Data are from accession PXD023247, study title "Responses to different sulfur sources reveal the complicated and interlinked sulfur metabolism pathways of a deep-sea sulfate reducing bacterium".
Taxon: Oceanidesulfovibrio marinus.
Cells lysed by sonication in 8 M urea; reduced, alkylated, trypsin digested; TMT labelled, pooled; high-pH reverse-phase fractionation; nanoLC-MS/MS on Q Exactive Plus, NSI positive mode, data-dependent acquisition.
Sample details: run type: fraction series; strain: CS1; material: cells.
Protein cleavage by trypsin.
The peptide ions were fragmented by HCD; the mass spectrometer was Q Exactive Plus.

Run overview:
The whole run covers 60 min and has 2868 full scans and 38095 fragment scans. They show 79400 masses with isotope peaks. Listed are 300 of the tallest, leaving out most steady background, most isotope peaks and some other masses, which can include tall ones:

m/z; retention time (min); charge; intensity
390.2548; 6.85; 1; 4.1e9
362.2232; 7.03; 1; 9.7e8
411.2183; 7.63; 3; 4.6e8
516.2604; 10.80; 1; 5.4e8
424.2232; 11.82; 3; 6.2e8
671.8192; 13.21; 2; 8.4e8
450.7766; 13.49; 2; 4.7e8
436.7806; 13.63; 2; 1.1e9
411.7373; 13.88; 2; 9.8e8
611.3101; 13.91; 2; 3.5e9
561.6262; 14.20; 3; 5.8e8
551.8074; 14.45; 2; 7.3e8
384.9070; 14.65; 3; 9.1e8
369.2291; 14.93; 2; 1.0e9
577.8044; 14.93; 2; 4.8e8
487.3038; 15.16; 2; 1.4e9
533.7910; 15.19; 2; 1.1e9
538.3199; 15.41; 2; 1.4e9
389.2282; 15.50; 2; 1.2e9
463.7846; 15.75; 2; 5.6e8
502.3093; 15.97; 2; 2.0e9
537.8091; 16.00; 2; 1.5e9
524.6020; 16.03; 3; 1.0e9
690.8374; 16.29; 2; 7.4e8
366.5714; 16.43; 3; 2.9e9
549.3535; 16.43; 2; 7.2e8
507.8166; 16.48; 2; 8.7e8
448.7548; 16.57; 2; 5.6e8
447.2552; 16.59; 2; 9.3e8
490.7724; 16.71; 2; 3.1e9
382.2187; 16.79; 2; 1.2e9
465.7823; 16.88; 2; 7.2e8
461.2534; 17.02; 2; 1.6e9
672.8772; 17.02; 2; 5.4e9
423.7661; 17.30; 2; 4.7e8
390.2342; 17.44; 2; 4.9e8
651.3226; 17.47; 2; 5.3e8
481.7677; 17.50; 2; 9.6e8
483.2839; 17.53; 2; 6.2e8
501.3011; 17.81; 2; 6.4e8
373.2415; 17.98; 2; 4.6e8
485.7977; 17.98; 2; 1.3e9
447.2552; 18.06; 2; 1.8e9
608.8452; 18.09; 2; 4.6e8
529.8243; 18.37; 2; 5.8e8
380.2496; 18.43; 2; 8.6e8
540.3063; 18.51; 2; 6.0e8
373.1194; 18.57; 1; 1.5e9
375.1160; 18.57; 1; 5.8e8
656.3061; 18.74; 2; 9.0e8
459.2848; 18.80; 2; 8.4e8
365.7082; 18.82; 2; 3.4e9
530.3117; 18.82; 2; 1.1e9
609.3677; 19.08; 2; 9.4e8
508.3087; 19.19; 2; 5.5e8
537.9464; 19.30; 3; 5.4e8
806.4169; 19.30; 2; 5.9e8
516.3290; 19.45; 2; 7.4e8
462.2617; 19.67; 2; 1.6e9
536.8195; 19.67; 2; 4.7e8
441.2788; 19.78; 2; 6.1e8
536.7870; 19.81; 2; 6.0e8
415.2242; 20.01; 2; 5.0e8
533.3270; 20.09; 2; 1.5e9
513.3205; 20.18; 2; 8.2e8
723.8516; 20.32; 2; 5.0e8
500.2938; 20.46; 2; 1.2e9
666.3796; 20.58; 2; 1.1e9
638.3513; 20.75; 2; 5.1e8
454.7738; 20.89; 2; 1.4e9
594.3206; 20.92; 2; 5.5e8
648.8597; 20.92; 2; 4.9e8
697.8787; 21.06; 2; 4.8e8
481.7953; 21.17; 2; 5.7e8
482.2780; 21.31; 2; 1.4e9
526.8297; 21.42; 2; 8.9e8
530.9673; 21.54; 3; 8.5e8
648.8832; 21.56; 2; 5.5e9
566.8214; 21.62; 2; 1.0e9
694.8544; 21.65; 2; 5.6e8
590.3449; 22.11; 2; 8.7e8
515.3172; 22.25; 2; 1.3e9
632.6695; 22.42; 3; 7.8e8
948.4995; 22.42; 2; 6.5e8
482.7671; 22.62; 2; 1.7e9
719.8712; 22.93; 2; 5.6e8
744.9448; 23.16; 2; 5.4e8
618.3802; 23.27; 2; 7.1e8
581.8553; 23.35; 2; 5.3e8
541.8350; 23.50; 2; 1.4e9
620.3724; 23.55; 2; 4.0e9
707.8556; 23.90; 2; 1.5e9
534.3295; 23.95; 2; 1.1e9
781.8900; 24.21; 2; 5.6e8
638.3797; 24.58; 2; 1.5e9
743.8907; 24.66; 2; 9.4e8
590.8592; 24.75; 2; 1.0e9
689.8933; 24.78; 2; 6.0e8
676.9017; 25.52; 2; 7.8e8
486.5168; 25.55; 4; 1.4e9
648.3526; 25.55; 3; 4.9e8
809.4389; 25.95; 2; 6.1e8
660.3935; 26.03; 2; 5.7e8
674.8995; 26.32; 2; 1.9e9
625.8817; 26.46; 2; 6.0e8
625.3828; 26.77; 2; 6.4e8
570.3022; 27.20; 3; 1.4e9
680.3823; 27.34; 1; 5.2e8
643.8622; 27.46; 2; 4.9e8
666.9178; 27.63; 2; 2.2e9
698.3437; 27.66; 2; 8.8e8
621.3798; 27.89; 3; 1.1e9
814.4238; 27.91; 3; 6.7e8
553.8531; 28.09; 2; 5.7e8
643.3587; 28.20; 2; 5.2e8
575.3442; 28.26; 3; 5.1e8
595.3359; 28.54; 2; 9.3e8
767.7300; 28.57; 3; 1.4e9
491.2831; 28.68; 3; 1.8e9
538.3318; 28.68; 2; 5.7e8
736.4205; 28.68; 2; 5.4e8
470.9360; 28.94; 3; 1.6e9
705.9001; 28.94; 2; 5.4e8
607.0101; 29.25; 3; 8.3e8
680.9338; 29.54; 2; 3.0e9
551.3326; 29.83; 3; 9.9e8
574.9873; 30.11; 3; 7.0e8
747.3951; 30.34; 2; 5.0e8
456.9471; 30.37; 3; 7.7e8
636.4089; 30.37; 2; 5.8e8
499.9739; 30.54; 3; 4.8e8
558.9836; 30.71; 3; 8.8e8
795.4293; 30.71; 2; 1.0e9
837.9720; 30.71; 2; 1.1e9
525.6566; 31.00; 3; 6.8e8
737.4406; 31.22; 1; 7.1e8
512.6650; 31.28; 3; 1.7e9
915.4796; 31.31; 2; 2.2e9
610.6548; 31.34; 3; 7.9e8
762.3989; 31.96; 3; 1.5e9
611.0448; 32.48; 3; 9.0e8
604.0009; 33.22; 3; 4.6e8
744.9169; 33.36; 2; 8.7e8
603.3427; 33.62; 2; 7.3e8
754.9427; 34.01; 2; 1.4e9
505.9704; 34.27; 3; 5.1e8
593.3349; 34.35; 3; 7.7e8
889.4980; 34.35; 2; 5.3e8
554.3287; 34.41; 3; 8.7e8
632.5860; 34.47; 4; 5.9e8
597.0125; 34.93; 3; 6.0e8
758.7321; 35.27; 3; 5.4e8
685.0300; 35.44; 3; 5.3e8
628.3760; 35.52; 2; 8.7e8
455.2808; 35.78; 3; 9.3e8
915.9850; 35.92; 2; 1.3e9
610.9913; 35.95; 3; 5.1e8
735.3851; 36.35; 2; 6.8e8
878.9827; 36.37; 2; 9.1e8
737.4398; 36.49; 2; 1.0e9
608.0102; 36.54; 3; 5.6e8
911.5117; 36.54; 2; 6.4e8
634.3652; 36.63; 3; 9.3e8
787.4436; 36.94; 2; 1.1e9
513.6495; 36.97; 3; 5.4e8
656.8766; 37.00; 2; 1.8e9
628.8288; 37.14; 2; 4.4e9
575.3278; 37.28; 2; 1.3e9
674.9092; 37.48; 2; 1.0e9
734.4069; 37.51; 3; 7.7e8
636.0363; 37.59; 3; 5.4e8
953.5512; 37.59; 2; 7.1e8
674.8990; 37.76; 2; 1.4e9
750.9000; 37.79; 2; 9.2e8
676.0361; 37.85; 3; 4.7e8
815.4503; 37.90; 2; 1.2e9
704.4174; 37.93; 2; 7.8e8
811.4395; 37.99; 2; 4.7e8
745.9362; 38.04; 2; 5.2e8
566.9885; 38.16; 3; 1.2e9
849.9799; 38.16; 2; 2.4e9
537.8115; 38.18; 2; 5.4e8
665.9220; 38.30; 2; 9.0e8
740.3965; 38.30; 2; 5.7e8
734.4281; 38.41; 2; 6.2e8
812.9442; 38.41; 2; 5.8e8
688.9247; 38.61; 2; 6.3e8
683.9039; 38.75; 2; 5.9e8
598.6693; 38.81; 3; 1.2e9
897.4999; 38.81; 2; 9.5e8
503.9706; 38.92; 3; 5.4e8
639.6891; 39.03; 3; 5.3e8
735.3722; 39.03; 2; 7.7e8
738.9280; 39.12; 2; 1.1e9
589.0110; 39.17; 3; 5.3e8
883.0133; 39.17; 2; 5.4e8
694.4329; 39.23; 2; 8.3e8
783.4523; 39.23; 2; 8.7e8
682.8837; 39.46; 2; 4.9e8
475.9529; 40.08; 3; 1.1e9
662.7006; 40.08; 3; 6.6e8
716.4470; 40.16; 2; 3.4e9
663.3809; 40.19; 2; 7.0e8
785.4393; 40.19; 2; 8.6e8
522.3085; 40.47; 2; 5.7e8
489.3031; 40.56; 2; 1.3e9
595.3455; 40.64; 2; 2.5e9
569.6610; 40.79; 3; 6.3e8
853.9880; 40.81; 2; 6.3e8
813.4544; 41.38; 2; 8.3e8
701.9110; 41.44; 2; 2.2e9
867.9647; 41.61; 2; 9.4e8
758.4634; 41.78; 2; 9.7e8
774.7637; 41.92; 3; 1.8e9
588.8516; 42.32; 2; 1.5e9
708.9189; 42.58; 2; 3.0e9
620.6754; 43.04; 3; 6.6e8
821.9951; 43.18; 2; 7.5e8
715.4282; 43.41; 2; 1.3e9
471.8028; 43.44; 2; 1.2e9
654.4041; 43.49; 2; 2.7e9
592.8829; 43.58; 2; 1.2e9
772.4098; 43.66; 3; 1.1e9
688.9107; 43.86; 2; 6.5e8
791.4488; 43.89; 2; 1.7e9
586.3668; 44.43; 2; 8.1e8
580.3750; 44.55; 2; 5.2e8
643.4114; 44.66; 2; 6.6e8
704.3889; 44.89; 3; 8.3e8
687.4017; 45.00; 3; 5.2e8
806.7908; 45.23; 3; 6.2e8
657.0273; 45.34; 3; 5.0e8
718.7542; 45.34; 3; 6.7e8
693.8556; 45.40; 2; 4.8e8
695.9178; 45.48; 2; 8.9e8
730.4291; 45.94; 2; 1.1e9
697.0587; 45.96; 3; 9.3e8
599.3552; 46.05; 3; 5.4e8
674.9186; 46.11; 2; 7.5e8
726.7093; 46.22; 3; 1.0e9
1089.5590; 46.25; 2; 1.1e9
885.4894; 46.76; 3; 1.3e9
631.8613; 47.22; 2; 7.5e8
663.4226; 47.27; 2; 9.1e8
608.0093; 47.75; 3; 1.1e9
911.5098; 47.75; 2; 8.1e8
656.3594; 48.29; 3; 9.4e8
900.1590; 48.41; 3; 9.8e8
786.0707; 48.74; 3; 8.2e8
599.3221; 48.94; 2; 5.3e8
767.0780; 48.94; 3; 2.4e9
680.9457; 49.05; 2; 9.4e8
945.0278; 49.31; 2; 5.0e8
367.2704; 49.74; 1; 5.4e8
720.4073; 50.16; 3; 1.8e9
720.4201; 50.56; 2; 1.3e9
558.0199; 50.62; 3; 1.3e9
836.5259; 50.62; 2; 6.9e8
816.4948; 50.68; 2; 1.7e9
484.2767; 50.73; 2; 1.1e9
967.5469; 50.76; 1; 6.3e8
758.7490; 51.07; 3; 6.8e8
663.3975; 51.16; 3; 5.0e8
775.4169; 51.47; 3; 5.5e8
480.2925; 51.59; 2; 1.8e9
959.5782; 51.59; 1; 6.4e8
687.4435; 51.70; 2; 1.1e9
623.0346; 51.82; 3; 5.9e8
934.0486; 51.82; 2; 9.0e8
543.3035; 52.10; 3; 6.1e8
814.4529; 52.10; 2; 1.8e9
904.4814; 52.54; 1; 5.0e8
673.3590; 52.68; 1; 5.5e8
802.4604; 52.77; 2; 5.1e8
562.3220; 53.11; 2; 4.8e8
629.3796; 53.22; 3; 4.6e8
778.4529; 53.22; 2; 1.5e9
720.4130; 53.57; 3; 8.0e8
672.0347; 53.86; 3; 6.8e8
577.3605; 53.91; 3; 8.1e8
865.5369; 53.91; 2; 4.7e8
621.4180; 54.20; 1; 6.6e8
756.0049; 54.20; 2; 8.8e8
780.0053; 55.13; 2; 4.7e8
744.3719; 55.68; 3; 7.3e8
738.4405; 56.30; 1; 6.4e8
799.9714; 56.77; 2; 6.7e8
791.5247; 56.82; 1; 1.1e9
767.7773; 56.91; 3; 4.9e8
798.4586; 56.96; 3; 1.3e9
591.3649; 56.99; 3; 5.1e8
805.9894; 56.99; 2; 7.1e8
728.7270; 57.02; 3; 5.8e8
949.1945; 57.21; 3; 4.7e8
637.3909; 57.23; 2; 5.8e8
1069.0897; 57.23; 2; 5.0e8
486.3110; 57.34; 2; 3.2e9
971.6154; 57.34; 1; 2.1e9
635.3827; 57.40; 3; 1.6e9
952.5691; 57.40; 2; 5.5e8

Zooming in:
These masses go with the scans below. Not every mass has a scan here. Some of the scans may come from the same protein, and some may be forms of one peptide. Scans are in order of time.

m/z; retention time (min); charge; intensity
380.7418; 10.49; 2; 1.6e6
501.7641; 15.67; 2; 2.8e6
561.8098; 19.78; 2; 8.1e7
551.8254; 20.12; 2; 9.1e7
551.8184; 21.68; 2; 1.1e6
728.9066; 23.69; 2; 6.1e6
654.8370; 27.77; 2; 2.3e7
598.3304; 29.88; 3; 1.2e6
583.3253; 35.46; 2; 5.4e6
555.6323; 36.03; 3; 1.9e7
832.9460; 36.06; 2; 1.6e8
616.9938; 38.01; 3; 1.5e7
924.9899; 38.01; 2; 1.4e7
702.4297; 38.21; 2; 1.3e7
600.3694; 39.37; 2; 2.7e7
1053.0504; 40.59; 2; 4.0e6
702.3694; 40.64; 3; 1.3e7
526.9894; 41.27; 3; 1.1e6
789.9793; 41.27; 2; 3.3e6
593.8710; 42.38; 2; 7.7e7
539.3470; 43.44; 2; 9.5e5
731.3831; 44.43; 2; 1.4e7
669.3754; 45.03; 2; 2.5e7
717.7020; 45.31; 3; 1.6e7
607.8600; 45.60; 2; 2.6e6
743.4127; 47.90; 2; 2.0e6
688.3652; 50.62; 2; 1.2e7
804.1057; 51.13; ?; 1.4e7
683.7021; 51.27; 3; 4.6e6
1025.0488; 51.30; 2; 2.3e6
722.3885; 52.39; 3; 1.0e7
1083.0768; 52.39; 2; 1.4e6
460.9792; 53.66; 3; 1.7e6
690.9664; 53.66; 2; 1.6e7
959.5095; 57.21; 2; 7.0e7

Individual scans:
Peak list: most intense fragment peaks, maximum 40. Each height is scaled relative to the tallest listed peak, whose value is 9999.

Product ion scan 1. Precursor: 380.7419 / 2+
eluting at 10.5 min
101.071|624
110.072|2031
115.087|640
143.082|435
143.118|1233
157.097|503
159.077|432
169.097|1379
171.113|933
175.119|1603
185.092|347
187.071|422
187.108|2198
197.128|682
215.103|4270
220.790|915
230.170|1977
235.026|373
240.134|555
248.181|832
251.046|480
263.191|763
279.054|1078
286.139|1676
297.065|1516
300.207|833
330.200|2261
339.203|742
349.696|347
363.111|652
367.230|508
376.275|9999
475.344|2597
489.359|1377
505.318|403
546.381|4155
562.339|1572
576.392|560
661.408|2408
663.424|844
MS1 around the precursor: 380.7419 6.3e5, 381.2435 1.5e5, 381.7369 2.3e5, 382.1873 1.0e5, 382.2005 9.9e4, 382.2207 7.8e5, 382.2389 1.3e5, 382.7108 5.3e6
Best candidate: no reliable match

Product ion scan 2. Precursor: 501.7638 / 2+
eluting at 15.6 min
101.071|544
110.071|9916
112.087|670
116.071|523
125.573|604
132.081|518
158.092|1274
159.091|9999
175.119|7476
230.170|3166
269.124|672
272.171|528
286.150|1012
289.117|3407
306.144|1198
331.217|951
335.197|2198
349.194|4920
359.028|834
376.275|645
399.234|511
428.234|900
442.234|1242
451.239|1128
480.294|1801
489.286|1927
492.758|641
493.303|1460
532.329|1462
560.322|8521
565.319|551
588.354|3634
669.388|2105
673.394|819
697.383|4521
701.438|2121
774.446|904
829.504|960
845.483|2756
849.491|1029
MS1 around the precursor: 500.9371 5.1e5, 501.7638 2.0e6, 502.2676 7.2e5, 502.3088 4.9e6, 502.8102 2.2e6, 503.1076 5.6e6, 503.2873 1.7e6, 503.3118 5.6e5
Best candidate: [+229.1629]-TTGAHWT, probability 95%
Fragment ions:
m/z 306.144: y2
m/z 331.217: b1
m/z 489.286: b3
m/z 560.322: b4
m/z 697.383: b5
m/z 349.194: b5 2+
m/z 442.234: b6 2+
m/z 532.329: a4
m/z 669.388: a5
m/z 492.758: precursor-H2O 2+
m/z 110.071: imm. H
m/z 159.091: imm. W
m/z 230.170: whole tag

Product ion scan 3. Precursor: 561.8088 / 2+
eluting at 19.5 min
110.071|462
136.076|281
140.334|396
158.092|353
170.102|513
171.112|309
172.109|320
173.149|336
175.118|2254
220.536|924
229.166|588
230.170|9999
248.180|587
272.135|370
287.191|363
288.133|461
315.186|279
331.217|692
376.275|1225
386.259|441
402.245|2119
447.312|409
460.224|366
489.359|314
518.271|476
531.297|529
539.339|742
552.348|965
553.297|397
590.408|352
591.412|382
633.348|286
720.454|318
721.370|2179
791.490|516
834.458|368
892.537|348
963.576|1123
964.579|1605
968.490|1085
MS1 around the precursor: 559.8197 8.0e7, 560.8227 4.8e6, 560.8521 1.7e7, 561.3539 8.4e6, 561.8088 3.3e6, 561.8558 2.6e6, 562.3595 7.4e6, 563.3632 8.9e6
Best candidate: [+229.1629]-GVYGDLNR, probability 99%
Fragment ions:
m/z 175.118: y1
m/z 402.245: y3
m/z 287.191: b1
m/z 386.259: b2
m/z 721.370: b5
m/z 834.458: b6
m/z 158.092: y1-NH3
m/z 272.135: y2-NH3
m/z 553.297: precursor-NH3 2+
m/z 136.076: imm. Y
m/z 230.170: whole tag

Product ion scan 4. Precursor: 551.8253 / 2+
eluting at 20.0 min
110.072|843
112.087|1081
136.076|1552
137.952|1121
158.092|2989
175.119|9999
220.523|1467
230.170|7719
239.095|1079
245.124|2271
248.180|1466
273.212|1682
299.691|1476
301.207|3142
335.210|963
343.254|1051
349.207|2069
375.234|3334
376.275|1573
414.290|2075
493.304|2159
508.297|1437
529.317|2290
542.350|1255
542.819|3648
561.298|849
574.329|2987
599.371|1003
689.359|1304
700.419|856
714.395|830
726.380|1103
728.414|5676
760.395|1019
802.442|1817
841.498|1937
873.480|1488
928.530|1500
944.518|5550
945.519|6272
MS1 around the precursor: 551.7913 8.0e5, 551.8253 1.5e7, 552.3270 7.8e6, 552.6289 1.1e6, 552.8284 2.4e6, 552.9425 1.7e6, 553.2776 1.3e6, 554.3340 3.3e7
Best candidate: [+229.1629]-ALQGELSR, probability 99%
Fragment ions:
m/z 175.119: y1
m/z 375.234: y3
m/z 561.298: y5
m/z 689.359: y6
m/z 802.442: y7
m/z 301.207: b1
m/z 414.290: b2
m/z 542.350: b3
m/z 599.371: b4
m/z 728.414: b5
m/z 841.498: b6
m/z 928.530: b7
m/z 158.092: y1-NH3
m/z 245.124: y2-NH3
m/z 273.212: a1
m/z 700.419: a5
m/z 542.819: precursor-H2O 2+
m/z 112.087: imm. R-NH3
m/z 230.170: whole tag

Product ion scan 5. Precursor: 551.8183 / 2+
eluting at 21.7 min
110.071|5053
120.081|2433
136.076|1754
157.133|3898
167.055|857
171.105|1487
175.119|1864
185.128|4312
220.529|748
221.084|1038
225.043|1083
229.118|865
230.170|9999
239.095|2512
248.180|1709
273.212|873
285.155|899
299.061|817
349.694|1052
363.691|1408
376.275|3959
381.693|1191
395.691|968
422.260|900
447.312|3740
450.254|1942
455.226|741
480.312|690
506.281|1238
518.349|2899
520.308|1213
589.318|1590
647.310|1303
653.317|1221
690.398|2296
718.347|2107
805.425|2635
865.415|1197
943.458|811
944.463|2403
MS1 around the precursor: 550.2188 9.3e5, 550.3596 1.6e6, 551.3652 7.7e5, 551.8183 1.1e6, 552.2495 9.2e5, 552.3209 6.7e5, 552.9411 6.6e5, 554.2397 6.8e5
Best candidate: ALLDGDAAK[+229.1629], probability 99%
Fragment ions:
m/z 376.275: y1
m/z 447.312: y2
m/z 518.349: y3
m/z 690.398: y5
m/z 805.425: y6
m/z 185.128: b2
m/z 157.133: a2
m/z 230.170: whole tag

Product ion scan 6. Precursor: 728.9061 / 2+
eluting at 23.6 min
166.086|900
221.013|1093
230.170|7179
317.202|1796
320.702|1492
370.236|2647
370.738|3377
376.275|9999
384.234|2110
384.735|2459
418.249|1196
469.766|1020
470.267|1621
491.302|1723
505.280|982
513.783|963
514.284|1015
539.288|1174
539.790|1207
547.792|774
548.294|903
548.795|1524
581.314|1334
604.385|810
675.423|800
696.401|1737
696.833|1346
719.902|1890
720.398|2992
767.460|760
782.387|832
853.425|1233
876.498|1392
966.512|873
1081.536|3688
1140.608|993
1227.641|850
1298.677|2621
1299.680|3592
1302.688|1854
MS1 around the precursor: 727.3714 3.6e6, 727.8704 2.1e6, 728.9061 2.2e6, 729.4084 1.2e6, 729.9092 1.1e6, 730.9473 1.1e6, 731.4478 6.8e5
Best candidate: [+229.1629]-STYSNALDK[+229.1629], probability 99%
Fragment ions:
m/z 376.275: y1
m/z 491.302: y2
m/z 604.385: y3
m/z 675.423: y4
m/z 876.498: y6
m/z 1140.608: y8
m/z 317.202: b1
m/z 418.249: b2
m/z 581.314: b3
m/z 782.387: b5
m/z 853.425: b6
m/z 966.512: b7
m/z 1081.536: b8
m/z 719.902: precursor-H2O 2+
m/z 720.398: precursor-NH3 2+
m/z 230.170: whole tag

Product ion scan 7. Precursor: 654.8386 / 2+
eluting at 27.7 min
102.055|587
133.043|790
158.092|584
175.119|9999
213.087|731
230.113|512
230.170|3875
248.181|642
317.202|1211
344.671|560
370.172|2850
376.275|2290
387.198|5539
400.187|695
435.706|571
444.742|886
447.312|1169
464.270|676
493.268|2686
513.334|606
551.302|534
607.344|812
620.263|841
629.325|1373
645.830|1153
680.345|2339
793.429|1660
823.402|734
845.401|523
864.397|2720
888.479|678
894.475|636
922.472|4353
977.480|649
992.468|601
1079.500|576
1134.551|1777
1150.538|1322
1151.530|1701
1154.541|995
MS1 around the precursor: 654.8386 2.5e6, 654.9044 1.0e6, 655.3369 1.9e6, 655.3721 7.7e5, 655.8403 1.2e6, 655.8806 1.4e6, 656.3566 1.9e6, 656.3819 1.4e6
Best candidate: [+229.1629]-SFSELEPDR, probability 99%
Fragment ions:
m/z 175.119: y1
m/z 387.198: y3
m/z 629.325: y5
m/z 845.401: y7
m/z 992.468: y8
m/z 317.202: b1
m/z 464.270: b2
m/z 551.302: b3
m/z 680.345: b4
m/z 793.429: b5
m/z 922.472: b6
m/z 1134.551: b8
m/z 158.092: y1-NH3
m/z 370.172: y3-NH3
m/z 894.475: a6
m/z 645.830: precursor-H2O 2+
m/z 213.087: internal PD
m/z 102.055: imm. E
m/z 230.170: whole tag

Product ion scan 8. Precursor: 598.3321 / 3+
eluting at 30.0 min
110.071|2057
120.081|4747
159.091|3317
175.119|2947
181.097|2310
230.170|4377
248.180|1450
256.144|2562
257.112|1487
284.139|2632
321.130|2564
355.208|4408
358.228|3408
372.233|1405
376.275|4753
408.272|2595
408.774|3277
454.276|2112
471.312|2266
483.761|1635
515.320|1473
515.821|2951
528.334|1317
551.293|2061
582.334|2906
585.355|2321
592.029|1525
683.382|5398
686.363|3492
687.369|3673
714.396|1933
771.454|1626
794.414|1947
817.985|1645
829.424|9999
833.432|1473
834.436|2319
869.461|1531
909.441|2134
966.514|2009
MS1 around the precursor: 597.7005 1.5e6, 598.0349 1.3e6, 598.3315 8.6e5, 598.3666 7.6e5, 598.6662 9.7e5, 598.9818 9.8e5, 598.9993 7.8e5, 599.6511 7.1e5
Best candidate: K[+229.1629]GIDGALDGSVYGVGR, probability 50% or [+229.1629]-KGIDGALDGSVYGVGR, probability 25%
Fragment ions under the best match:
m/z 175.119: y1
m/z 551.293: y5
m/z 794.414: y8
m/z 909.441: y9
m/z 771.454: b6
m/z 230.170: whole tag

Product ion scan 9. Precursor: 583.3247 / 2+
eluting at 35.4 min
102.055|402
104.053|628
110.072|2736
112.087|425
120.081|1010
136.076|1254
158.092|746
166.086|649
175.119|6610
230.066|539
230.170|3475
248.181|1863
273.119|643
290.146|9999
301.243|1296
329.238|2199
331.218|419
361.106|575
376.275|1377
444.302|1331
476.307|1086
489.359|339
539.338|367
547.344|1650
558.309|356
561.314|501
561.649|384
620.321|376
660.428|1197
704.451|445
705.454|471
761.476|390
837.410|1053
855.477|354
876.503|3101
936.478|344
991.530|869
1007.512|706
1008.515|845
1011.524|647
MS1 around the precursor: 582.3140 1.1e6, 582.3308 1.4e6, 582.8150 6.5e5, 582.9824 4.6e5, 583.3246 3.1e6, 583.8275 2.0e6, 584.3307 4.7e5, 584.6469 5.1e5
Best candidate: [+229.1629]-VFALTDDR, probability 99%
Fragment ions:
m/z 175.119: y1
m/z 290.146: y2
m/z 837.410: y7
m/z 329.238: b1
m/z 476.307: b2
m/z 547.344: b3
m/z 660.428: b4
m/z 761.476: b5
m/z 876.503: b6
m/z 991.530: b7
m/z 158.092: y1-NH3
m/z 273.119: y2-NH3
m/z 301.243: a1
m/z 112.087: imm. R-NH3
m/z 120.081: imm. F
m/z 230.170: whole tag

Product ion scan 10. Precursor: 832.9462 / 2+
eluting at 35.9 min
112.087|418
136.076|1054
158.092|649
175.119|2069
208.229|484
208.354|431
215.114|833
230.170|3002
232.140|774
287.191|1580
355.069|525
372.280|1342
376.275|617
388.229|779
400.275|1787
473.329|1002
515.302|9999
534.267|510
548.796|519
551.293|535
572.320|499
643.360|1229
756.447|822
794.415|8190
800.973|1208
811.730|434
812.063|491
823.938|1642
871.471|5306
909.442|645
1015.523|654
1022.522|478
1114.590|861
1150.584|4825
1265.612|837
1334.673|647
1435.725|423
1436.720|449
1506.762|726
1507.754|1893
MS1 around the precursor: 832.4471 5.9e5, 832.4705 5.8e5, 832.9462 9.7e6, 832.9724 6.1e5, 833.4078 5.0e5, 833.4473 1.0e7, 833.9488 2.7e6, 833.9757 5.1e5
Best candidate: [+229.1629]-GIDGALDGSVYGVGR, probability 99%
Fragment ions:
m/z 175.119: y1
m/z 232.140: y2
m/z 388.229: y4
m/z 551.293: y5
m/z 794.415: y8
m/z 909.442: y9
m/z 1022.522: y10
m/z 1150.584: y12
m/z 1265.612: y13
m/z 287.191: b1
m/z 400.275: b2
m/z 515.302: b3
m/z 572.320: b4
m/z 643.360: b5
m/z 756.447: b6
m/z 871.471: b7
m/z 1015.523: b9
m/z 1114.590: b10
m/z 1334.673: b12
m/z 158.092: y1-NH3
m/z 215.114: y2-NH3
m/z 534.267: y5-NH3
m/z 372.280: a2
m/z 823.938: precursor-H2O 2+
m/z 112.087: imm. R-NH3
m/z 136.076: imm. Y
m/z 230.170: whole tag

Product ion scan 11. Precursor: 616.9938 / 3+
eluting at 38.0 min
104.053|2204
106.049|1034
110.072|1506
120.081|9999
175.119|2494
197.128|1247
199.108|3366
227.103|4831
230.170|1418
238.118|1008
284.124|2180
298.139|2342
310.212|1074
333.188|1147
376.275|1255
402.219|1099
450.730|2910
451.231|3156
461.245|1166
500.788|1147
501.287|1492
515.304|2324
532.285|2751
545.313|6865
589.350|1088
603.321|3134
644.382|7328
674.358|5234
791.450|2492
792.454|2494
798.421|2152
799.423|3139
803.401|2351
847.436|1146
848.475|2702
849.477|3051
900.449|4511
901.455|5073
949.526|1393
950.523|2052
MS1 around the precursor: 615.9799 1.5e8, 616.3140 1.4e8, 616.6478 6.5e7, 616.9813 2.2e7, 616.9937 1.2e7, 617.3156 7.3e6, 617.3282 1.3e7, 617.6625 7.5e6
Best candidate: [+229.1629]-SLDVFGTPEAAAQTGR, probability 99%
Fragment ions:
m/z 175.119: y1
m/z 333.188: y3
m/z 461.245: y4
m/z 532.285: y5
m/z 603.321: y6
m/z 674.358: y7
m/z 803.401: y8
m/z 900.449: y9
m/z 450.730: y9 2+
m/z 545.313: b3
m/z 644.382: b4
m/z 791.450: b5
m/z 848.475: b6
m/z 949.526: b7
m/z 199.108: internal TP
m/z 227.103: internal PE
m/z 298.139: internal PEA
m/z 120.081: imm. F
m/z 230.170: whole tag
m/z 451.231: y9 2+ isotope
m/z 792.454: b5 isotope
m/z 901.455: y9 isotope

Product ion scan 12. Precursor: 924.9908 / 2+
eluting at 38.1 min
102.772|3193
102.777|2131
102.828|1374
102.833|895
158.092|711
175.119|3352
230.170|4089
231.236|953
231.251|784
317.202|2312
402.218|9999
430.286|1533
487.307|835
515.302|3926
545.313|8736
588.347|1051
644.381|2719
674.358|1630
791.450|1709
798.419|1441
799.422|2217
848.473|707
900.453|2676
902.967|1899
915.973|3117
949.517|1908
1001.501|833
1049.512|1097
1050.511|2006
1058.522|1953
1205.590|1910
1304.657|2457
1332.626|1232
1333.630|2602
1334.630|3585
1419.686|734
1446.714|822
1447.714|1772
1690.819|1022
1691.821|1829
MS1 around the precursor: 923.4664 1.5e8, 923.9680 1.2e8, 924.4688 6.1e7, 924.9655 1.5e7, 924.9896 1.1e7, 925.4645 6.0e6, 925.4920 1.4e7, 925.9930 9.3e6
Same neutral mass as scan 11, at another charge and at about the same time. Shared peaks include that scan's b3, b4, b5, b6, b7, y1, y7 and y9.
Best candidate: [+229.1629]-SLDVFGTPEAAAQTGR, probability 99%
Fragment ions:
m/z 175.119: y1
m/z 674.358: y7
m/z 900.453: y9
m/z 1001.501: y10
m/z 1058.522: y11
m/z 1205.590: y12
m/z 1304.657: y13
m/z 1419.686: y14
m/z 317.202: b1
m/z 430.286: b2
m/z 545.313: b3
m/z 644.381: b4
m/z 791.450: b5
m/z 848.473: b6
m/z 949.517: b7
m/z 158.092: y1-NH3
m/z 915.973: precursor-H2O 2+
m/z 230.170: whole tag

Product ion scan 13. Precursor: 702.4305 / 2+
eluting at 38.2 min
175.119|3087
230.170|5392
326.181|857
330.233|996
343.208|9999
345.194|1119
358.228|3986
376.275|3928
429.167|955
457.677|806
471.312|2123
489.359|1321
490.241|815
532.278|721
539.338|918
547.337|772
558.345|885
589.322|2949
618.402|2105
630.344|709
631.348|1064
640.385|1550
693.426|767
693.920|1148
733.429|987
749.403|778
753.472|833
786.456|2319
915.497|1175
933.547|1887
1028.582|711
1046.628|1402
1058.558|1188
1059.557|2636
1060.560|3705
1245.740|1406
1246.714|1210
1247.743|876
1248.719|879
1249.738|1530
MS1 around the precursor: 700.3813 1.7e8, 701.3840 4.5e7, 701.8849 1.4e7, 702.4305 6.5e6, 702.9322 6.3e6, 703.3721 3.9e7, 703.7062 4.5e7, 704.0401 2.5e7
Best candidate: [+229.1629]-QISLDEIK[+229.1629], probability 99%
Fragment ions:
m/z 376.275: y1
m/z 489.359: y2
m/z 618.402: y3
m/z 733.429: y4
m/z 933.547: y6
m/z 1046.628: y7
m/z 358.228: b1
m/z 471.312: b2
m/z 558.345: b3
m/z 786.456: b5
m/z 915.497: b6
m/z 1028.582: b7
m/z 330.233: a1
m/z 693.426: precursor-H2O 2+
m/z 693.920: precursor-NH3 2+
m/z 230.170: whole tag

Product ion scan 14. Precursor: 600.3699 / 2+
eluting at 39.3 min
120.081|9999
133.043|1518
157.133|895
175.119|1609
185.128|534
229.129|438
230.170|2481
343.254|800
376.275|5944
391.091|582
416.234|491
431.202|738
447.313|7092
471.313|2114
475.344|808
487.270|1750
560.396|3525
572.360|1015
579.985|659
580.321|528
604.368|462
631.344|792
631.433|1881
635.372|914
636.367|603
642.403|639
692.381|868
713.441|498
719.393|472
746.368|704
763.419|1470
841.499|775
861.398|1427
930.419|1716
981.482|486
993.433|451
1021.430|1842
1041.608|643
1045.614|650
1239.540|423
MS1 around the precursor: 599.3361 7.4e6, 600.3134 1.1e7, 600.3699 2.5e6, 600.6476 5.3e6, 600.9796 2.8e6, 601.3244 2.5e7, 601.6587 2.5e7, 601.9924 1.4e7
Best candidate: [+229.1629]-GELLAQLAR, probability 90%
Fragment ions:
m/z 175.119: y1
m/z 416.234: b2
m/z 642.403: b4
m/z 713.441: b5
m/z 841.499: b6
m/z 229.129: y2-NH3
m/z 230.170: whole tag
Likely co-fragmented peptide: [+229.1629]-LQC[+57.0215]DDC[+57.0215]FALAK[+229.1629] (3+, m/z 600.31): y1 376.275, y2 447.313, b2 471.313, y3 560.396, b3 631.344, y4 631.433, b4 746.368, b5 861.398, b6 1021.430, b8 1239.540

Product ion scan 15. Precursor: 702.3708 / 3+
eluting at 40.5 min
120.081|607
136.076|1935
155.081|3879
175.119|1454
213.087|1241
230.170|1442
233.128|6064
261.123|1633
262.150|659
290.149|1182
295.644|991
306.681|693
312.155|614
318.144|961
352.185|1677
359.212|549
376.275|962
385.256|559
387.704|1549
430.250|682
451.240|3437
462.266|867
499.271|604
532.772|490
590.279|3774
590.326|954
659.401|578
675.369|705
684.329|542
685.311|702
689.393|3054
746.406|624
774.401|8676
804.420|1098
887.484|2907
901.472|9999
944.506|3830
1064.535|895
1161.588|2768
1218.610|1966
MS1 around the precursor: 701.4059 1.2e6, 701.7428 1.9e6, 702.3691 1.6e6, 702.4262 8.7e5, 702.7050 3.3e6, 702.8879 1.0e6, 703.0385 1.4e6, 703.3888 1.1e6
Best candidate: [+229.1629]-EAC[+57.0215]LALGPYPDVQTVSR, probability 99%
Fragment ions:
m/z 175.119: y1
m/z 262.150: y2
m/z 462.266: y4
m/z 590.326: y5
m/z 689.393: y6
m/z 804.420: y7
m/z 901.472: y8
m/z 451.240: y8 2+
m/z 1064.535: y9
m/z 532.772: y9 2+
m/z 1161.588: y10
m/z 1218.610: y11
m/z 359.212: b1
m/z 430.250: b2
m/z 590.279: b3
m/z 774.401: b5
m/z 887.484: b6
m/z 944.506: b7
m/z 746.406: a5
m/z 155.081: internal GP
m/z 213.087: internal PD
m/z 233.128: internal PY-CO
m/z 261.123: internal PY
m/z 312.155: internal PDV
m/z 318.144: internal GPY
m/z 136.076: imm. Y
m/z 230.170: whole tag

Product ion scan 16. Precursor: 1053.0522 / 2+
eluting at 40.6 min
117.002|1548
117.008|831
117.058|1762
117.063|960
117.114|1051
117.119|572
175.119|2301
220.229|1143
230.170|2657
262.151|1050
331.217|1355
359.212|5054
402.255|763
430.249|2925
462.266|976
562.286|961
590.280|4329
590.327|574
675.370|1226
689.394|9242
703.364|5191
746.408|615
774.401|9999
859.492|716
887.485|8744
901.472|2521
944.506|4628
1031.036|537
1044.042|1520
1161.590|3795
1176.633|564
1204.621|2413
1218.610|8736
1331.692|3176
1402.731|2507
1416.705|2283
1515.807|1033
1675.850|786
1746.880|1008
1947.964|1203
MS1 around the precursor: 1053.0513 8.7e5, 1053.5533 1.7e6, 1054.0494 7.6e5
The same neutral mass as scan 15, in a different charge state and at about the same time. Recurring here: scan 15's y1, y2, y4, y5, y6, y8, y10 and y11.
Best candidate: [+229.1629]-EAC[+57.0215]LALGPYPDVQTVSR, probability 99%
Fragment ions:
m/z 175.119: y1
m/z 262.151: y2
m/z 462.266: y4
m/z 590.327: y5
m/z 689.394: y6
m/z 901.472: y8
m/z 1161.590: y10
m/z 1218.610: y11
m/z 1331.692: y12
m/z 1402.731: y13
m/z 1515.807: y14
m/z 1675.850: y15
m/z 1746.880: y16
m/z 359.212: b1
m/z 430.249: b2
m/z 590.280: b3
m/z 703.364: b4
m/z 774.401: b5
m/z 887.485: b6
m/z 944.506: b7
m/z 1204.621: b9
m/z 1416.705: b11
m/z 331.217: a1
m/z 402.255: a2
m/z 562.286: a3
m/z 675.370: a4
m/z 746.408: a5
m/z 859.492: a6
m/z 1176.633: a9
m/z 1044.042: precursor-H2O 2+
m/z 230.170: whole tag

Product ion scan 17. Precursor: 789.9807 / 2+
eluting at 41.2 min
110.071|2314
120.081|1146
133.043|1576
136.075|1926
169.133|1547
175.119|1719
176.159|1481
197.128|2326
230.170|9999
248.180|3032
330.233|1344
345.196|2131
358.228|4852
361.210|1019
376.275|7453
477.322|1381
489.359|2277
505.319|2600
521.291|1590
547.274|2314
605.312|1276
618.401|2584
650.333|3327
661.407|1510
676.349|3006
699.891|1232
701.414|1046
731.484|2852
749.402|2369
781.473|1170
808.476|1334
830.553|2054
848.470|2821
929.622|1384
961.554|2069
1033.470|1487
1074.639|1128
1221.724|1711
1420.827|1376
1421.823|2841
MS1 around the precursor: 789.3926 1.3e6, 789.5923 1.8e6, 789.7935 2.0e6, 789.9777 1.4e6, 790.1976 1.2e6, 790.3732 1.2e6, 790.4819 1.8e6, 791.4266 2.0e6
Best candidate: [+229.1629]-QYEVVIIEK[+229.1629], probability 99%
Fragment ions:
m/z 376.275: y1
m/z 505.319: y2
m/z 618.401: y3
m/z 731.484: y4
m/z 830.553: y5
m/z 929.622: y6
m/z 1221.724: y8
m/z 358.228: b1
m/z 521.291: b2
m/z 650.333: b3
m/z 749.402: b4
m/z 848.470: b5
m/z 961.554: b6
m/z 1074.639: b7
m/z 330.233: a1
m/z 136.075: imm. Y
m/z 230.170: whole tag

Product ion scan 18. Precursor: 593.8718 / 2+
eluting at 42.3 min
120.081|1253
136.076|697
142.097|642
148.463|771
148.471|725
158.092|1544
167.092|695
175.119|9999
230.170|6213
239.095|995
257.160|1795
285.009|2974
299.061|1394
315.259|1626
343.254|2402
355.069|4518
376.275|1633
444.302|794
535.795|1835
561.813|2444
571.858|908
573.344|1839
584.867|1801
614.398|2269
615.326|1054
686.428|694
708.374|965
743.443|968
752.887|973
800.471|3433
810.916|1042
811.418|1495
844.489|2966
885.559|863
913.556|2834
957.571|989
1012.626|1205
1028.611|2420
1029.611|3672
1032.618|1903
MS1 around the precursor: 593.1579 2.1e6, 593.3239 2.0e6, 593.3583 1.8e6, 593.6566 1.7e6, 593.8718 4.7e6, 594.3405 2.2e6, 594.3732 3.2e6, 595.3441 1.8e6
Best candidate: [+229.1629]-LTELGGLVR, probability 99%
Fragment ions:
m/z 175.119: y1
m/z 614.398: y6
m/z 844.489: y8
m/z 343.254: b1
m/z 444.302: b2
m/z 573.344: b3
m/z 686.428: b4
m/z 743.443: b5
m/z 800.471: b6
m/z 913.556: b7
m/z 1012.626: b8
m/z 158.092: y1-NH3
m/z 257.160: y2-NH3
m/z 315.259: a1
m/z 885.559: a7
m/z 584.867: precursor-H2O 2+
m/z 230.170: whole tag

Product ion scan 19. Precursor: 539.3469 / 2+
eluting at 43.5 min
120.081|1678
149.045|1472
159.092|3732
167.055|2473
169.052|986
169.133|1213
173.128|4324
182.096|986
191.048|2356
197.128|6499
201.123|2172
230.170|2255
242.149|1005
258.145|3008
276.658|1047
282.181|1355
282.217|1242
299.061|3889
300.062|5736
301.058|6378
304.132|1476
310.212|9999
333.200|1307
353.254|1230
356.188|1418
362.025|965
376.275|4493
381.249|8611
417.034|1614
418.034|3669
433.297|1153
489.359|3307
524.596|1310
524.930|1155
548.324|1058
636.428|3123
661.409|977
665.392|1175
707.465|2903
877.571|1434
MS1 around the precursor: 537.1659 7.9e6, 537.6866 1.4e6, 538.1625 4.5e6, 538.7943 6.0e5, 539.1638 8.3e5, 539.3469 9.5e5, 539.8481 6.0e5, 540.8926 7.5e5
Best candidate: TVGLAFLK[+229.1629], probability 99%
Fragment ions:
m/z 376.275: y1
m/z 489.359: y2
m/z 636.428: y3
m/z 707.465: y4
m/z 877.571: y6
m/z 201.123: b2
m/z 258.145: b3
m/z 173.128: a2
m/z 242.149: internal GLA
m/z 120.081: imm. F
m/z 230.170: whole tag

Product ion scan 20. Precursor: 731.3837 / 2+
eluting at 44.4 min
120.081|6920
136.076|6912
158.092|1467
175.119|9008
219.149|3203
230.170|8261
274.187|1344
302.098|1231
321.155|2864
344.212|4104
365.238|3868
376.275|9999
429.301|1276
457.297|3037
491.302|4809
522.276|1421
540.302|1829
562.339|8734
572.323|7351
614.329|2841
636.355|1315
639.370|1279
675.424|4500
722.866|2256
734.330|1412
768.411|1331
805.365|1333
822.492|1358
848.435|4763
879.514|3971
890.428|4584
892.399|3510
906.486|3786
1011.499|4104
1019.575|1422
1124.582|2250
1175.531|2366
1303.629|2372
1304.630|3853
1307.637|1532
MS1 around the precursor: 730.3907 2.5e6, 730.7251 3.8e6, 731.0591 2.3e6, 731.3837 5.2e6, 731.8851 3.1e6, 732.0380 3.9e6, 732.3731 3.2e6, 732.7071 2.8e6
Best candidate: [+229.1629]-NLDFEYLYR, probability 99%
Fragment ions:
m/z 175.119: y1
m/z 614.329: y4
m/z 344.212: b1
m/z 457.297: b2
m/z 572.323: b3
m/z 848.435: b5
m/z 1011.499: b6
m/z 1124.582: b7
m/z 158.092: y1-NH3
m/z 321.155: y2-NH3
m/z 429.301: a2
m/z 722.866: precursor-NH3 2+
m/z 120.081: imm. F
m/z 136.076: imm. Y
m/z 230.170: whole tag
Likely co-fragmented peptide: [+229.1629]-VFYEQDADLGFLADK[+229.1629] (3+, m/z 730.39): y1 376.275, y2 491.302, y3 562.339, b3 639.370, y4 675.424, b4 768.411, y5 822.492, y6 879.514

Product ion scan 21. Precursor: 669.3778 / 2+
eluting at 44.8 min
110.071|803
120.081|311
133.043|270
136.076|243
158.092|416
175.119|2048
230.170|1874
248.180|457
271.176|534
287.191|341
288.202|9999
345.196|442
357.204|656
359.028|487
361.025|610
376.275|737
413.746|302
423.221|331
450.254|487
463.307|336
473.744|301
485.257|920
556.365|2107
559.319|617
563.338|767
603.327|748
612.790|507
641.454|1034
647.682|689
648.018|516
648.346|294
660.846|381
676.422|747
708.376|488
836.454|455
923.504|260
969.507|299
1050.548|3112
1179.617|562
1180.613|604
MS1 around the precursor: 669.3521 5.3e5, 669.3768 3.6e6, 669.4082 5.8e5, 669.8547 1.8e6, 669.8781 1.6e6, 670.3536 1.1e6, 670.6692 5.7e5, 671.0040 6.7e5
Best candidate: [+229.1629]-GYLLC[+57.0215]VDLR, probability 99%
Fragment ions:
m/z 175.119: y1
m/z 288.202: y2
m/z 287.191: b1
m/z 450.254: b2
m/z 563.338: b3
m/z 676.422: b4
m/z 836.454: b5
m/z 1050.548: b7
m/z 158.092: y1-NH3
m/z 271.176: y2-NH3
m/z 133.043: imm. C(cam)
m/z 136.076: imm. Y
m/z 230.170: whole tag

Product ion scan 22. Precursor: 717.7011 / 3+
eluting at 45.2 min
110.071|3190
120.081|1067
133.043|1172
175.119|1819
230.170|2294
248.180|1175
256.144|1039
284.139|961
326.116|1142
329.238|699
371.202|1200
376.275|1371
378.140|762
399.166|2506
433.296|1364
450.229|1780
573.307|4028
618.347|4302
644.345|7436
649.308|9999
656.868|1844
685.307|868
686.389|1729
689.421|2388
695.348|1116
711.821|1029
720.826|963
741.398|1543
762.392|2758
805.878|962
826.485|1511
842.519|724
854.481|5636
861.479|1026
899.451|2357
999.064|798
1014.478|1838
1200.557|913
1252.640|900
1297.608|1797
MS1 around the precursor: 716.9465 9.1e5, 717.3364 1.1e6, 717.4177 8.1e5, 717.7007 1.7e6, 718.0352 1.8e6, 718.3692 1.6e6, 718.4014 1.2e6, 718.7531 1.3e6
Best candidate: [+229.1629]-DLDAPLPWDHLGC[+57.0215]GVTR, probability 99%
Fragment ions:
m/z 175.119: y1
m/z 649.308: y6
m/z 762.392: y7
m/z 899.451: y8
m/z 450.229: y8 2+
m/z 1014.478: y9
m/z 1200.557: y10
m/z 1297.608: y11
m/z 573.307: b3
m/z 644.345: b4
m/z 741.398: b5
m/z 854.481: b6
m/z 1252.640: b9
m/z 695.348: b10 2+
m/z 826.485: a6
m/z 256.144: internal PW-CO
m/z 284.139: internal PW
m/z 399.166: internal PWD
m/z 110.071: imm. H
m/z 133.043: imm. C(cam)
m/z 230.170: whole tag

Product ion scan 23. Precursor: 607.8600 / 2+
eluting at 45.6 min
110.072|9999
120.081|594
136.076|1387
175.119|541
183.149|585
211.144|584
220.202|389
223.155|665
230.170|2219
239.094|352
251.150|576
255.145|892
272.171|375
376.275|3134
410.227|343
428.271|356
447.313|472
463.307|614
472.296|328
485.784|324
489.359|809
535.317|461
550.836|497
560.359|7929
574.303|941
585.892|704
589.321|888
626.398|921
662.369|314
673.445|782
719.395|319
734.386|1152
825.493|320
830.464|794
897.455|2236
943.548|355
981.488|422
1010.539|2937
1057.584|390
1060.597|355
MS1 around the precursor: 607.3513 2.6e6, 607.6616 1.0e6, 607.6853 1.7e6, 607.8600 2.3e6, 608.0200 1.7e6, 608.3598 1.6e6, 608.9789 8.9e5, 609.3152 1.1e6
Best candidate: [+229.1629]-MLDLAGIPR, probability 70%
Fragment ions:
m/z 175.119: y1
m/z 272.171: y2
m/z 626.398: y6
m/z 589.321: b3
m/z 830.464: b6
m/z 943.548: b7
m/z 255.145: y2-NH3
m/z 230.170: whole tag

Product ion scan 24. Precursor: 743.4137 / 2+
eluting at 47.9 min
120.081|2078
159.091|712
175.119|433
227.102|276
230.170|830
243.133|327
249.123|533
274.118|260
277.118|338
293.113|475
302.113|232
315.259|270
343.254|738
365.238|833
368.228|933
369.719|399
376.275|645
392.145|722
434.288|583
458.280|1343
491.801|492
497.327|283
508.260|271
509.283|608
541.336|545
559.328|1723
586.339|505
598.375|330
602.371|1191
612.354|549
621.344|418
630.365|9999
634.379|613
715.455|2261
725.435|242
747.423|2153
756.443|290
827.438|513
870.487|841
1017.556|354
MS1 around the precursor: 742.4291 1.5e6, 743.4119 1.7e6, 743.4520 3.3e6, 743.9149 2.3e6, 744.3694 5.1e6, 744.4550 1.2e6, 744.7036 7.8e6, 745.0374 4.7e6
Best candidate: not identified

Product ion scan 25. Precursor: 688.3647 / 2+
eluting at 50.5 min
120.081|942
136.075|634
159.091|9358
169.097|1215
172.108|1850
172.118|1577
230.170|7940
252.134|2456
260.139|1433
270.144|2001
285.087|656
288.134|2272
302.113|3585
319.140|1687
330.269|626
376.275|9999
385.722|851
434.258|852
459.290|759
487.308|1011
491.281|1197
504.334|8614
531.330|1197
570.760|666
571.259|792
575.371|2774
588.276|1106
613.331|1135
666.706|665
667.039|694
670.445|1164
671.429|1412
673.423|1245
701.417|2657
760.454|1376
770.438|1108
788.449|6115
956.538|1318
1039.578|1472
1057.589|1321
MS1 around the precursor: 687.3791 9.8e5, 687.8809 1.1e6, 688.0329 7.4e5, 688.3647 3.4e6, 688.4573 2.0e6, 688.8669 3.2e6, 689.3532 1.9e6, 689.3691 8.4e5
Best candidate: [+229.1629]-GFGPLSPATWN, probability 99%
Fragment ions:
m/z 319.140: y2
m/z 588.276: y5
m/z 434.258: b2
m/z 491.281: b3
m/z 701.417: b5
m/z 788.449: b6
m/z 956.538: b8
m/z 1057.589: b9
m/z 302.113: y2-NH3
m/z 770.438: b6-H2O
m/z 1039.578: b9-H2O
m/z 673.423: a5
m/z 760.454: a6
m/z 252.134: internal PAT-H2O
m/z 270.144: internal PAT
m/z 120.081: imm. F
m/z 159.091: imm. W
m/z 230.170: whole tag

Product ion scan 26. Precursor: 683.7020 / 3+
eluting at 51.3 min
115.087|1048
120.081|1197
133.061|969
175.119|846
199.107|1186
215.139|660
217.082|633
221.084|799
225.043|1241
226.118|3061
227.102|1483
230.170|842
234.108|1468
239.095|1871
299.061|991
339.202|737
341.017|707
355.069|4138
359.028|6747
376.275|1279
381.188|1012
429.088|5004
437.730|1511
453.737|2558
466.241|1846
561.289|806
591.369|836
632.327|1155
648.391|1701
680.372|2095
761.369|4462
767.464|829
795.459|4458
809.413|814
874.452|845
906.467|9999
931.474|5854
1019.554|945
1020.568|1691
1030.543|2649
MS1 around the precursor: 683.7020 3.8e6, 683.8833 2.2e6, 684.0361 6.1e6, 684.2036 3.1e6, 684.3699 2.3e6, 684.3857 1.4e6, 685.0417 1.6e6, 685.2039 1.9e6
Best candidate: [+229.1629]-EAMAELGVIPESYLAAR, probability 99%
Fragment ions:
m/z 175.119: y1
m/z 680.372: y6
m/z 809.413: y7
m/z 906.467: y8
m/z 453.737: y8 2+
m/z 1019.554: y9
m/z 561.289: b3
m/z 632.327: b4
m/z 761.369: b5
m/z 874.452: b6
m/z 931.474: b7
m/z 1030.543: b8
m/z 230.170: whole tag

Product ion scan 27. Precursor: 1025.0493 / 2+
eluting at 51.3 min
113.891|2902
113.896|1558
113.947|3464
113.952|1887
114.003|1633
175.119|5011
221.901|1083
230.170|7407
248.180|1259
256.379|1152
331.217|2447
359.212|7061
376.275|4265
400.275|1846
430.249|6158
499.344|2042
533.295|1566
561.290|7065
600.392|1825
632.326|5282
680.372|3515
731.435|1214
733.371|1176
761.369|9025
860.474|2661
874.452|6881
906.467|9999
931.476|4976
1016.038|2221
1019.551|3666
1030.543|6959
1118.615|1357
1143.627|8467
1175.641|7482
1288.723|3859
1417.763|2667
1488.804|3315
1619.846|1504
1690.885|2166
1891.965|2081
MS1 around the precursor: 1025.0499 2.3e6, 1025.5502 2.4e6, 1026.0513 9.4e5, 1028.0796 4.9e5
The same neutral mass as scan 26, at another charge and at about the same time. Recurring here: scan 26's b5, b6, b7, b8, y1, y6, y8 and y9.
Best candidate: [+229.1629]-EAMAELGVIPESYLAAR, probability 99%
Fragment ions:
m/z 175.119: y1
m/z 680.372: y6
m/z 906.467: y8
m/z 1019.551: y9
m/z 1118.615: y10
m/z 1175.641: y11
m/z 1288.723: y12
m/z 1417.763: y13
m/z 1488.804: y14
m/z 1690.885: y16
m/z 359.212: b1
m/z 430.249: b2
m/z 561.290: b3
m/z 632.326: b4
m/z 761.369: b5
m/z 874.452: b6
m/z 931.476: b7
m/z 1030.543: b8
m/z 1143.627: b9
m/z 331.217: a1
m/z 533.295: a3
m/z 733.371: a5
m/z 1016.038: precursor-H2O 2+
m/z 230.170: whole tag

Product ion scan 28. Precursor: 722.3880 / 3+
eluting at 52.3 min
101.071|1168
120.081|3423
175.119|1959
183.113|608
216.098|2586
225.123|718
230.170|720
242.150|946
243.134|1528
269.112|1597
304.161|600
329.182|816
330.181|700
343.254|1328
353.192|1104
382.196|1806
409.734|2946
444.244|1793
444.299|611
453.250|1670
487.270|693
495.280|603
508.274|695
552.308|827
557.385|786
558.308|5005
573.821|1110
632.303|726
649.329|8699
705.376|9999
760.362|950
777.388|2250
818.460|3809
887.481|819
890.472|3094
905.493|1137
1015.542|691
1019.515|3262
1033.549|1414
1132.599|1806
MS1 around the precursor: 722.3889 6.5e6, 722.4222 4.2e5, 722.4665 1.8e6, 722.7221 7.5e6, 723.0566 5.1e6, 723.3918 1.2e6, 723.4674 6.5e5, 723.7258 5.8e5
Best candidate: [+229.1629]-GEAAFLSQLELQPTFER, probability 99%
Fragment ions:
m/z 175.119: y1
m/z 304.161: y2
m/z 649.329: y5
m/z 777.388: y6
m/z 890.472: y7
m/z 1019.515: y8
m/z 1132.599: y9
m/z 487.270: b3
m/z 558.308: b4
m/z 705.376: b5
m/z 818.460: b6
m/z 905.493: b7
m/z 1033.549: b8
m/z 632.303: y5-NH3
m/z 760.362: y6-NH3
m/z 887.481: b7-H2O
m/z 1015.542: b8-H2O
m/z 216.098: internal SQ
m/z 225.123: internal LE-H2O
m/z 242.150: internal QL
m/z 243.134: internal LE
m/z 329.182: internal LSQ
m/z 101.071: imm. Q
m/z 120.081: imm. F
m/z 230.170: whole tag

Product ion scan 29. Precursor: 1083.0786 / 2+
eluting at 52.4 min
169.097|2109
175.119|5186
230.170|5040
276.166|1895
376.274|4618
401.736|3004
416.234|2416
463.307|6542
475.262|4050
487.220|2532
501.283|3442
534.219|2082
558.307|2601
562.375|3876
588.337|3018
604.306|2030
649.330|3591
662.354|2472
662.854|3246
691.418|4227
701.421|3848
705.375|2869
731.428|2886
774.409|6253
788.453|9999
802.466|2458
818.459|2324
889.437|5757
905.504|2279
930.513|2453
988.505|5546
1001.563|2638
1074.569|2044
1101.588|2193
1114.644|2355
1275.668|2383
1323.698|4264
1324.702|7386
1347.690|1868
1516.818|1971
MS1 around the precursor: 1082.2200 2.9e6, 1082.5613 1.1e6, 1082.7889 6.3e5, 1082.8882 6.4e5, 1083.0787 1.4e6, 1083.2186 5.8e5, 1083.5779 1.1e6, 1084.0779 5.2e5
Same neutral mass as scan 28, at another charge and at about the same time. The peaks in common include that scan's b4, b5, b6, y1 and y5.
Best candidate: [+229.1629]-GEAAFLSQLELQPTFER, probability 99%
Fragment ions:
m/z 175.119: y1
m/z 649.330: y5
m/z 1347.690: y11
m/z 416.234: b2
m/z 558.307: b4
m/z 705.375: b5
m/z 818.459: b6
m/z 1275.668: b10
m/z 1516.818: b12
m/z 1074.569: precursor-NH3 2+
m/z 230.170: whole tag

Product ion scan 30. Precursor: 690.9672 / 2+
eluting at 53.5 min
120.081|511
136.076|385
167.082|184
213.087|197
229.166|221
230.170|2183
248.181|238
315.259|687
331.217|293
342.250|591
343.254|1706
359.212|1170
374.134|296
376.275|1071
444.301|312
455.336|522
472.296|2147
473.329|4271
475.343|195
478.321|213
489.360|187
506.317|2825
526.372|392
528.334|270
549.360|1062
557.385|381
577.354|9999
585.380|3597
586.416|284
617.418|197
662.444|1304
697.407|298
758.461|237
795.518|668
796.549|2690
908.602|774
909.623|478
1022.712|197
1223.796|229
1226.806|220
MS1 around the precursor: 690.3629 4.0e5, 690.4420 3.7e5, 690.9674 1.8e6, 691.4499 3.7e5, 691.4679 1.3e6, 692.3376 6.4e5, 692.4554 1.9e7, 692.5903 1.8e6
Best candidate: [+229.1629]-ELLPLLPK[+229.1629], probability 99%
Fragment ions:
m/z 376.275: y1
m/z 473.329: y2
m/z 586.416: y3
m/z 796.549: y5
m/z 1022.712: y7
m/z 359.212: b1
m/z 472.296: b2
m/z 585.380: b3
m/z 795.518: b5
m/z 908.602: b6
m/z 331.217: a1
m/z 444.301: a2
m/z 557.385: a3
m/z 230.170: whole tag

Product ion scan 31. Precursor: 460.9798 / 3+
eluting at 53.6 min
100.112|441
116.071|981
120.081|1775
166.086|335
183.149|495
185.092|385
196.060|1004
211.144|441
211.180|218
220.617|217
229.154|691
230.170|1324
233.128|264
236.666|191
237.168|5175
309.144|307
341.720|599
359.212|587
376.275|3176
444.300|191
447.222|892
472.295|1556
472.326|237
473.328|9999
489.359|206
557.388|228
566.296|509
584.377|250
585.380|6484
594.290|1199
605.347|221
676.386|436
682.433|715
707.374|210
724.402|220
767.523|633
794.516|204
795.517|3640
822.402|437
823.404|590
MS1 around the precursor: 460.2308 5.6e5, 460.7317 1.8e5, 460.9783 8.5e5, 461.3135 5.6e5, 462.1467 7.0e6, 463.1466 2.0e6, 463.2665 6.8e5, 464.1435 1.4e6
Same neutral mass as scan 30, at another charge and at about the same time. Recurring here: that scan's b1, b2, b3, b5, y1 and y2.
Best candidate: [+229.1629]-ELLPLLPK[+229.1629], probability 99%
Fragment ions:
m/z 376.275: y1
m/z 473.328: y2
m/z 237.168: y2 2+
m/z 359.212: b1
m/z 472.295: b2
m/z 585.380: b3
m/z 682.433: b4
m/z 795.517: b5
m/z 444.300: a2
m/z 557.388: a3
m/z 767.523: a5
m/z 183.149: internal LP-CO
m/z 211.144: internal LP
m/z 230.170: whole tag

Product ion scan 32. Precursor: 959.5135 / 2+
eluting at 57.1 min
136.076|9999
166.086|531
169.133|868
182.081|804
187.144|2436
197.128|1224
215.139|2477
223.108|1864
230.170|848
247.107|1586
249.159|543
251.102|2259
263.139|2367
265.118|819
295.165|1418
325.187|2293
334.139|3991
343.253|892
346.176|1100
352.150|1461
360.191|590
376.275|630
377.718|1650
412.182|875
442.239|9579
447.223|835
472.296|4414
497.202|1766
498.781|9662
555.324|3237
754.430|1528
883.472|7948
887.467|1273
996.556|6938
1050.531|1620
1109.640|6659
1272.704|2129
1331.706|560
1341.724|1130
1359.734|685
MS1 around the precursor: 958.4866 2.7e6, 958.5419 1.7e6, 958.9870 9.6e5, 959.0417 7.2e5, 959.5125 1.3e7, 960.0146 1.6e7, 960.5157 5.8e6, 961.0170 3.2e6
Best candidate: [+229.1629]-NLDDTVYPLAPVQPF, probability 60%
Fragment ions:
m/z 166.086: y1
m/z 263.139: y2
m/z 887.467: b6
m/z 1050.531: b7
m/z 1331.706: b10
m/z 136.076: imm. Y
m/z 230.170: whole tag

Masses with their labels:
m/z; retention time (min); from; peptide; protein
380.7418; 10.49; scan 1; not assigned; -
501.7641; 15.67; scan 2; [+229.1629]-TTGAHWT; TrkA family potassium uptake protein (A0ABX6NMF7)
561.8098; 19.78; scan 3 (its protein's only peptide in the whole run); [+229.1629]-GVYGDLNR; Deacylase (A0A6P1ZA41) (rests on one peptide)
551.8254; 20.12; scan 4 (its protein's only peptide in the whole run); [+229.1629]-ALQGELSR; fliF (rests on one peptide)
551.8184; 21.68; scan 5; ALLDGDAAK[+229.1629]; fdhE
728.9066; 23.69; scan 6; [+229.1629]-STYSNALDK[+229.1629]; Uncharacterized protein (A0ABX6NH35)
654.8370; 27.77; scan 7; [+229.1629]-SFSELEPDR; Uncharacterized protein (A0ABX6NH35)
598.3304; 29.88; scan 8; K[+229.1629]GIDGALDGSVYGVGR (uncertain); Na(+)/H(+) antiporter subunit D (A0A6P1ZK96), if the peptide is right
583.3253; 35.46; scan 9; [+229.1629]-VFALTDDR; mutS2
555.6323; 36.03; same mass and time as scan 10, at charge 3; [+229.1629]-GIDGALDGSVYGVGR; Na(+)/H(+) antiporter subunit D (A0A6P1ZK96)
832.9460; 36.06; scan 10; [+229.1629]-GIDGALDGSVYGVGR; Na(+)/H(+) antiporter subunit D (A0A6P1ZK96)
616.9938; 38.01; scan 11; [+229.1629]-SLDVFGTPEAAAQTGR; mutS2
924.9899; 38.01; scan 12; [+229.1629]-SLDVFGTPEAAAQTGR; mutS2
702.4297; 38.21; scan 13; [+229.1629]-QISLDEIK[+229.1629]; TIGR03960 family B12-binding radical SAM protein (A0ABX6NF92)
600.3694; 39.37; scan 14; [+229.1629]-GELLAQLAR; TIGR03960 family B12-binding radical SAM protein (A0ABX6NF92)
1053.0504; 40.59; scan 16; [+229.1629]-EAC[+57.0215]LALGPYPDVQTVSR; mutS2
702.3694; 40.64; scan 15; [+229.1629]-EAC[+57.0215]LALGPYPDVQTVSR; mutS2
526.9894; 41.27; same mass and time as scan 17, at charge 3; [+229.1629]-QYEVVIIEK[+229.1629]; TrkA family potassium uptake protein (A0ABX6NMF7)
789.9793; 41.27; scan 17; [+229.1629]-QYEVVIIEK[+229.1629]; TrkA family potassium uptake protein (A0ABX6NMF7)
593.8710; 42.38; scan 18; [+229.1629]-LTELGGLVR; Na(+)/H(+) antiporter subunit D (A0A6P1ZK96)
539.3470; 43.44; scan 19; TVGLAFLK[+229.1629]; Na(+)/H(+) antiporter subunit D (A0A6P1ZK96)
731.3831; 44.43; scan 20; [+229.1629]-NLDFEYLYR; Na(+)/H(+) antiporter subunit D (A0A6P1ZK96)
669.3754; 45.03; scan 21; [+229.1629]-GYLLC[+57.0215]VDLR; fdhE
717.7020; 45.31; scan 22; [+229.1629]-DLDAPLPWDHLGC[+57.0215]GVTR; TIGR03960 family B12-binding radical SAM protein (A0ABX6NF92)
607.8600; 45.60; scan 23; [+229.1629]-MLDLAGIPR (uncertain); TIGR03960 family B12-binding radical SAM protein (A0ABX6NF92), if the peptide is right
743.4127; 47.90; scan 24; not assigned; -
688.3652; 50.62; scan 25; [+229.1629]-GFGPLSPATWN; fdhE
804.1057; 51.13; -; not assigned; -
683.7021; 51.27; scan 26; [+229.1629]-EAMAELGVIPESYLAAR; TIGR03960 family B12-binding radical SAM protein (A0ABX6NF92)
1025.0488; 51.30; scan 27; [+229.1629]-EAMAELGVIPESYLAAR; TIGR03960 family B12-binding radical SAM protein (A0ABX6NF92)
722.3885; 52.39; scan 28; [+229.1629]-GEAAFLSQLELQPTFER; TIGR03960 family B12-binding radical SAM protein (A0ABX6NF92)
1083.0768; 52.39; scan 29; [+229.1629]-GEAAFLSQLELQPTFER; TIGR03960 family B12-binding radical SAM protein (A0ABX6NF92)
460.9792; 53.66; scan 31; [+229.1629]-ELLPLLPK[+229.1629]; TIGR03960 family B12-binding radical SAM protein (A0ABX6NF92)
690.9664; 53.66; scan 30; [+229.1629]-ELLPLLPK[+229.1629]; TIGR03960 family B12-binding radical SAM protein (A0ABX6NF92)
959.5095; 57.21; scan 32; [+229.1629]-NLDDTVYPLAPVQPF (uncertain); TIGR03960 family B12-binding radical SAM protein (A0ABX6NF92), if the peptide is right

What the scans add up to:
- Scans 2 and 17: 2 peptides of TrkA family potassium uptake protein (E8L03_18615, A0ABX6NMF7). These scans cover residues 23-31 and 215-221 of its 221 residues.
- Scans 5, 21 and 25: 3 peptides of Formate dehydrogenase accessory protein FdhE (fdhE, A0A6P1ZDB5). These scans cover residues 124-132, 260-268 and 294-304 of its 307 residues.
- Scans 6 and 7: 2 peptides of Uncharacterized protein (E8L03_11140, A0ABX6NH35). These scans cover residues 84-92 and 244-252 of its 317 residues.
- Scans 9, 11, 12, 15 and 16: 3 peptides of Endonuclease MutS2 (mutS2, A0A6P1ZJC9). These scans cover residues 29-45, 102-117 and 463-470 of its 790 residues.
- Scans 10, 18, 19 and 20: 4 peptides of Na(+)/H(+) antiporter subunit D (DQK91_03440, A0A6P1ZK96). These scans cover residues 326-334, 499-507, 534-541 and 554-568 of its 603 residues. Scan 8 may belong here too.
- Scans 13, 14, 22, 26, 27, 28, 29, 30 and 31: 6 peptides of TIGR03960 family B12-binding radical SAM protein (E8L03_07685, A0ABX6NF92). These scans cover residues 3-10, 183-191, 451-458, 524-557 and 667-683 of its 865 residues. Scans 23 and 32 may belong here too.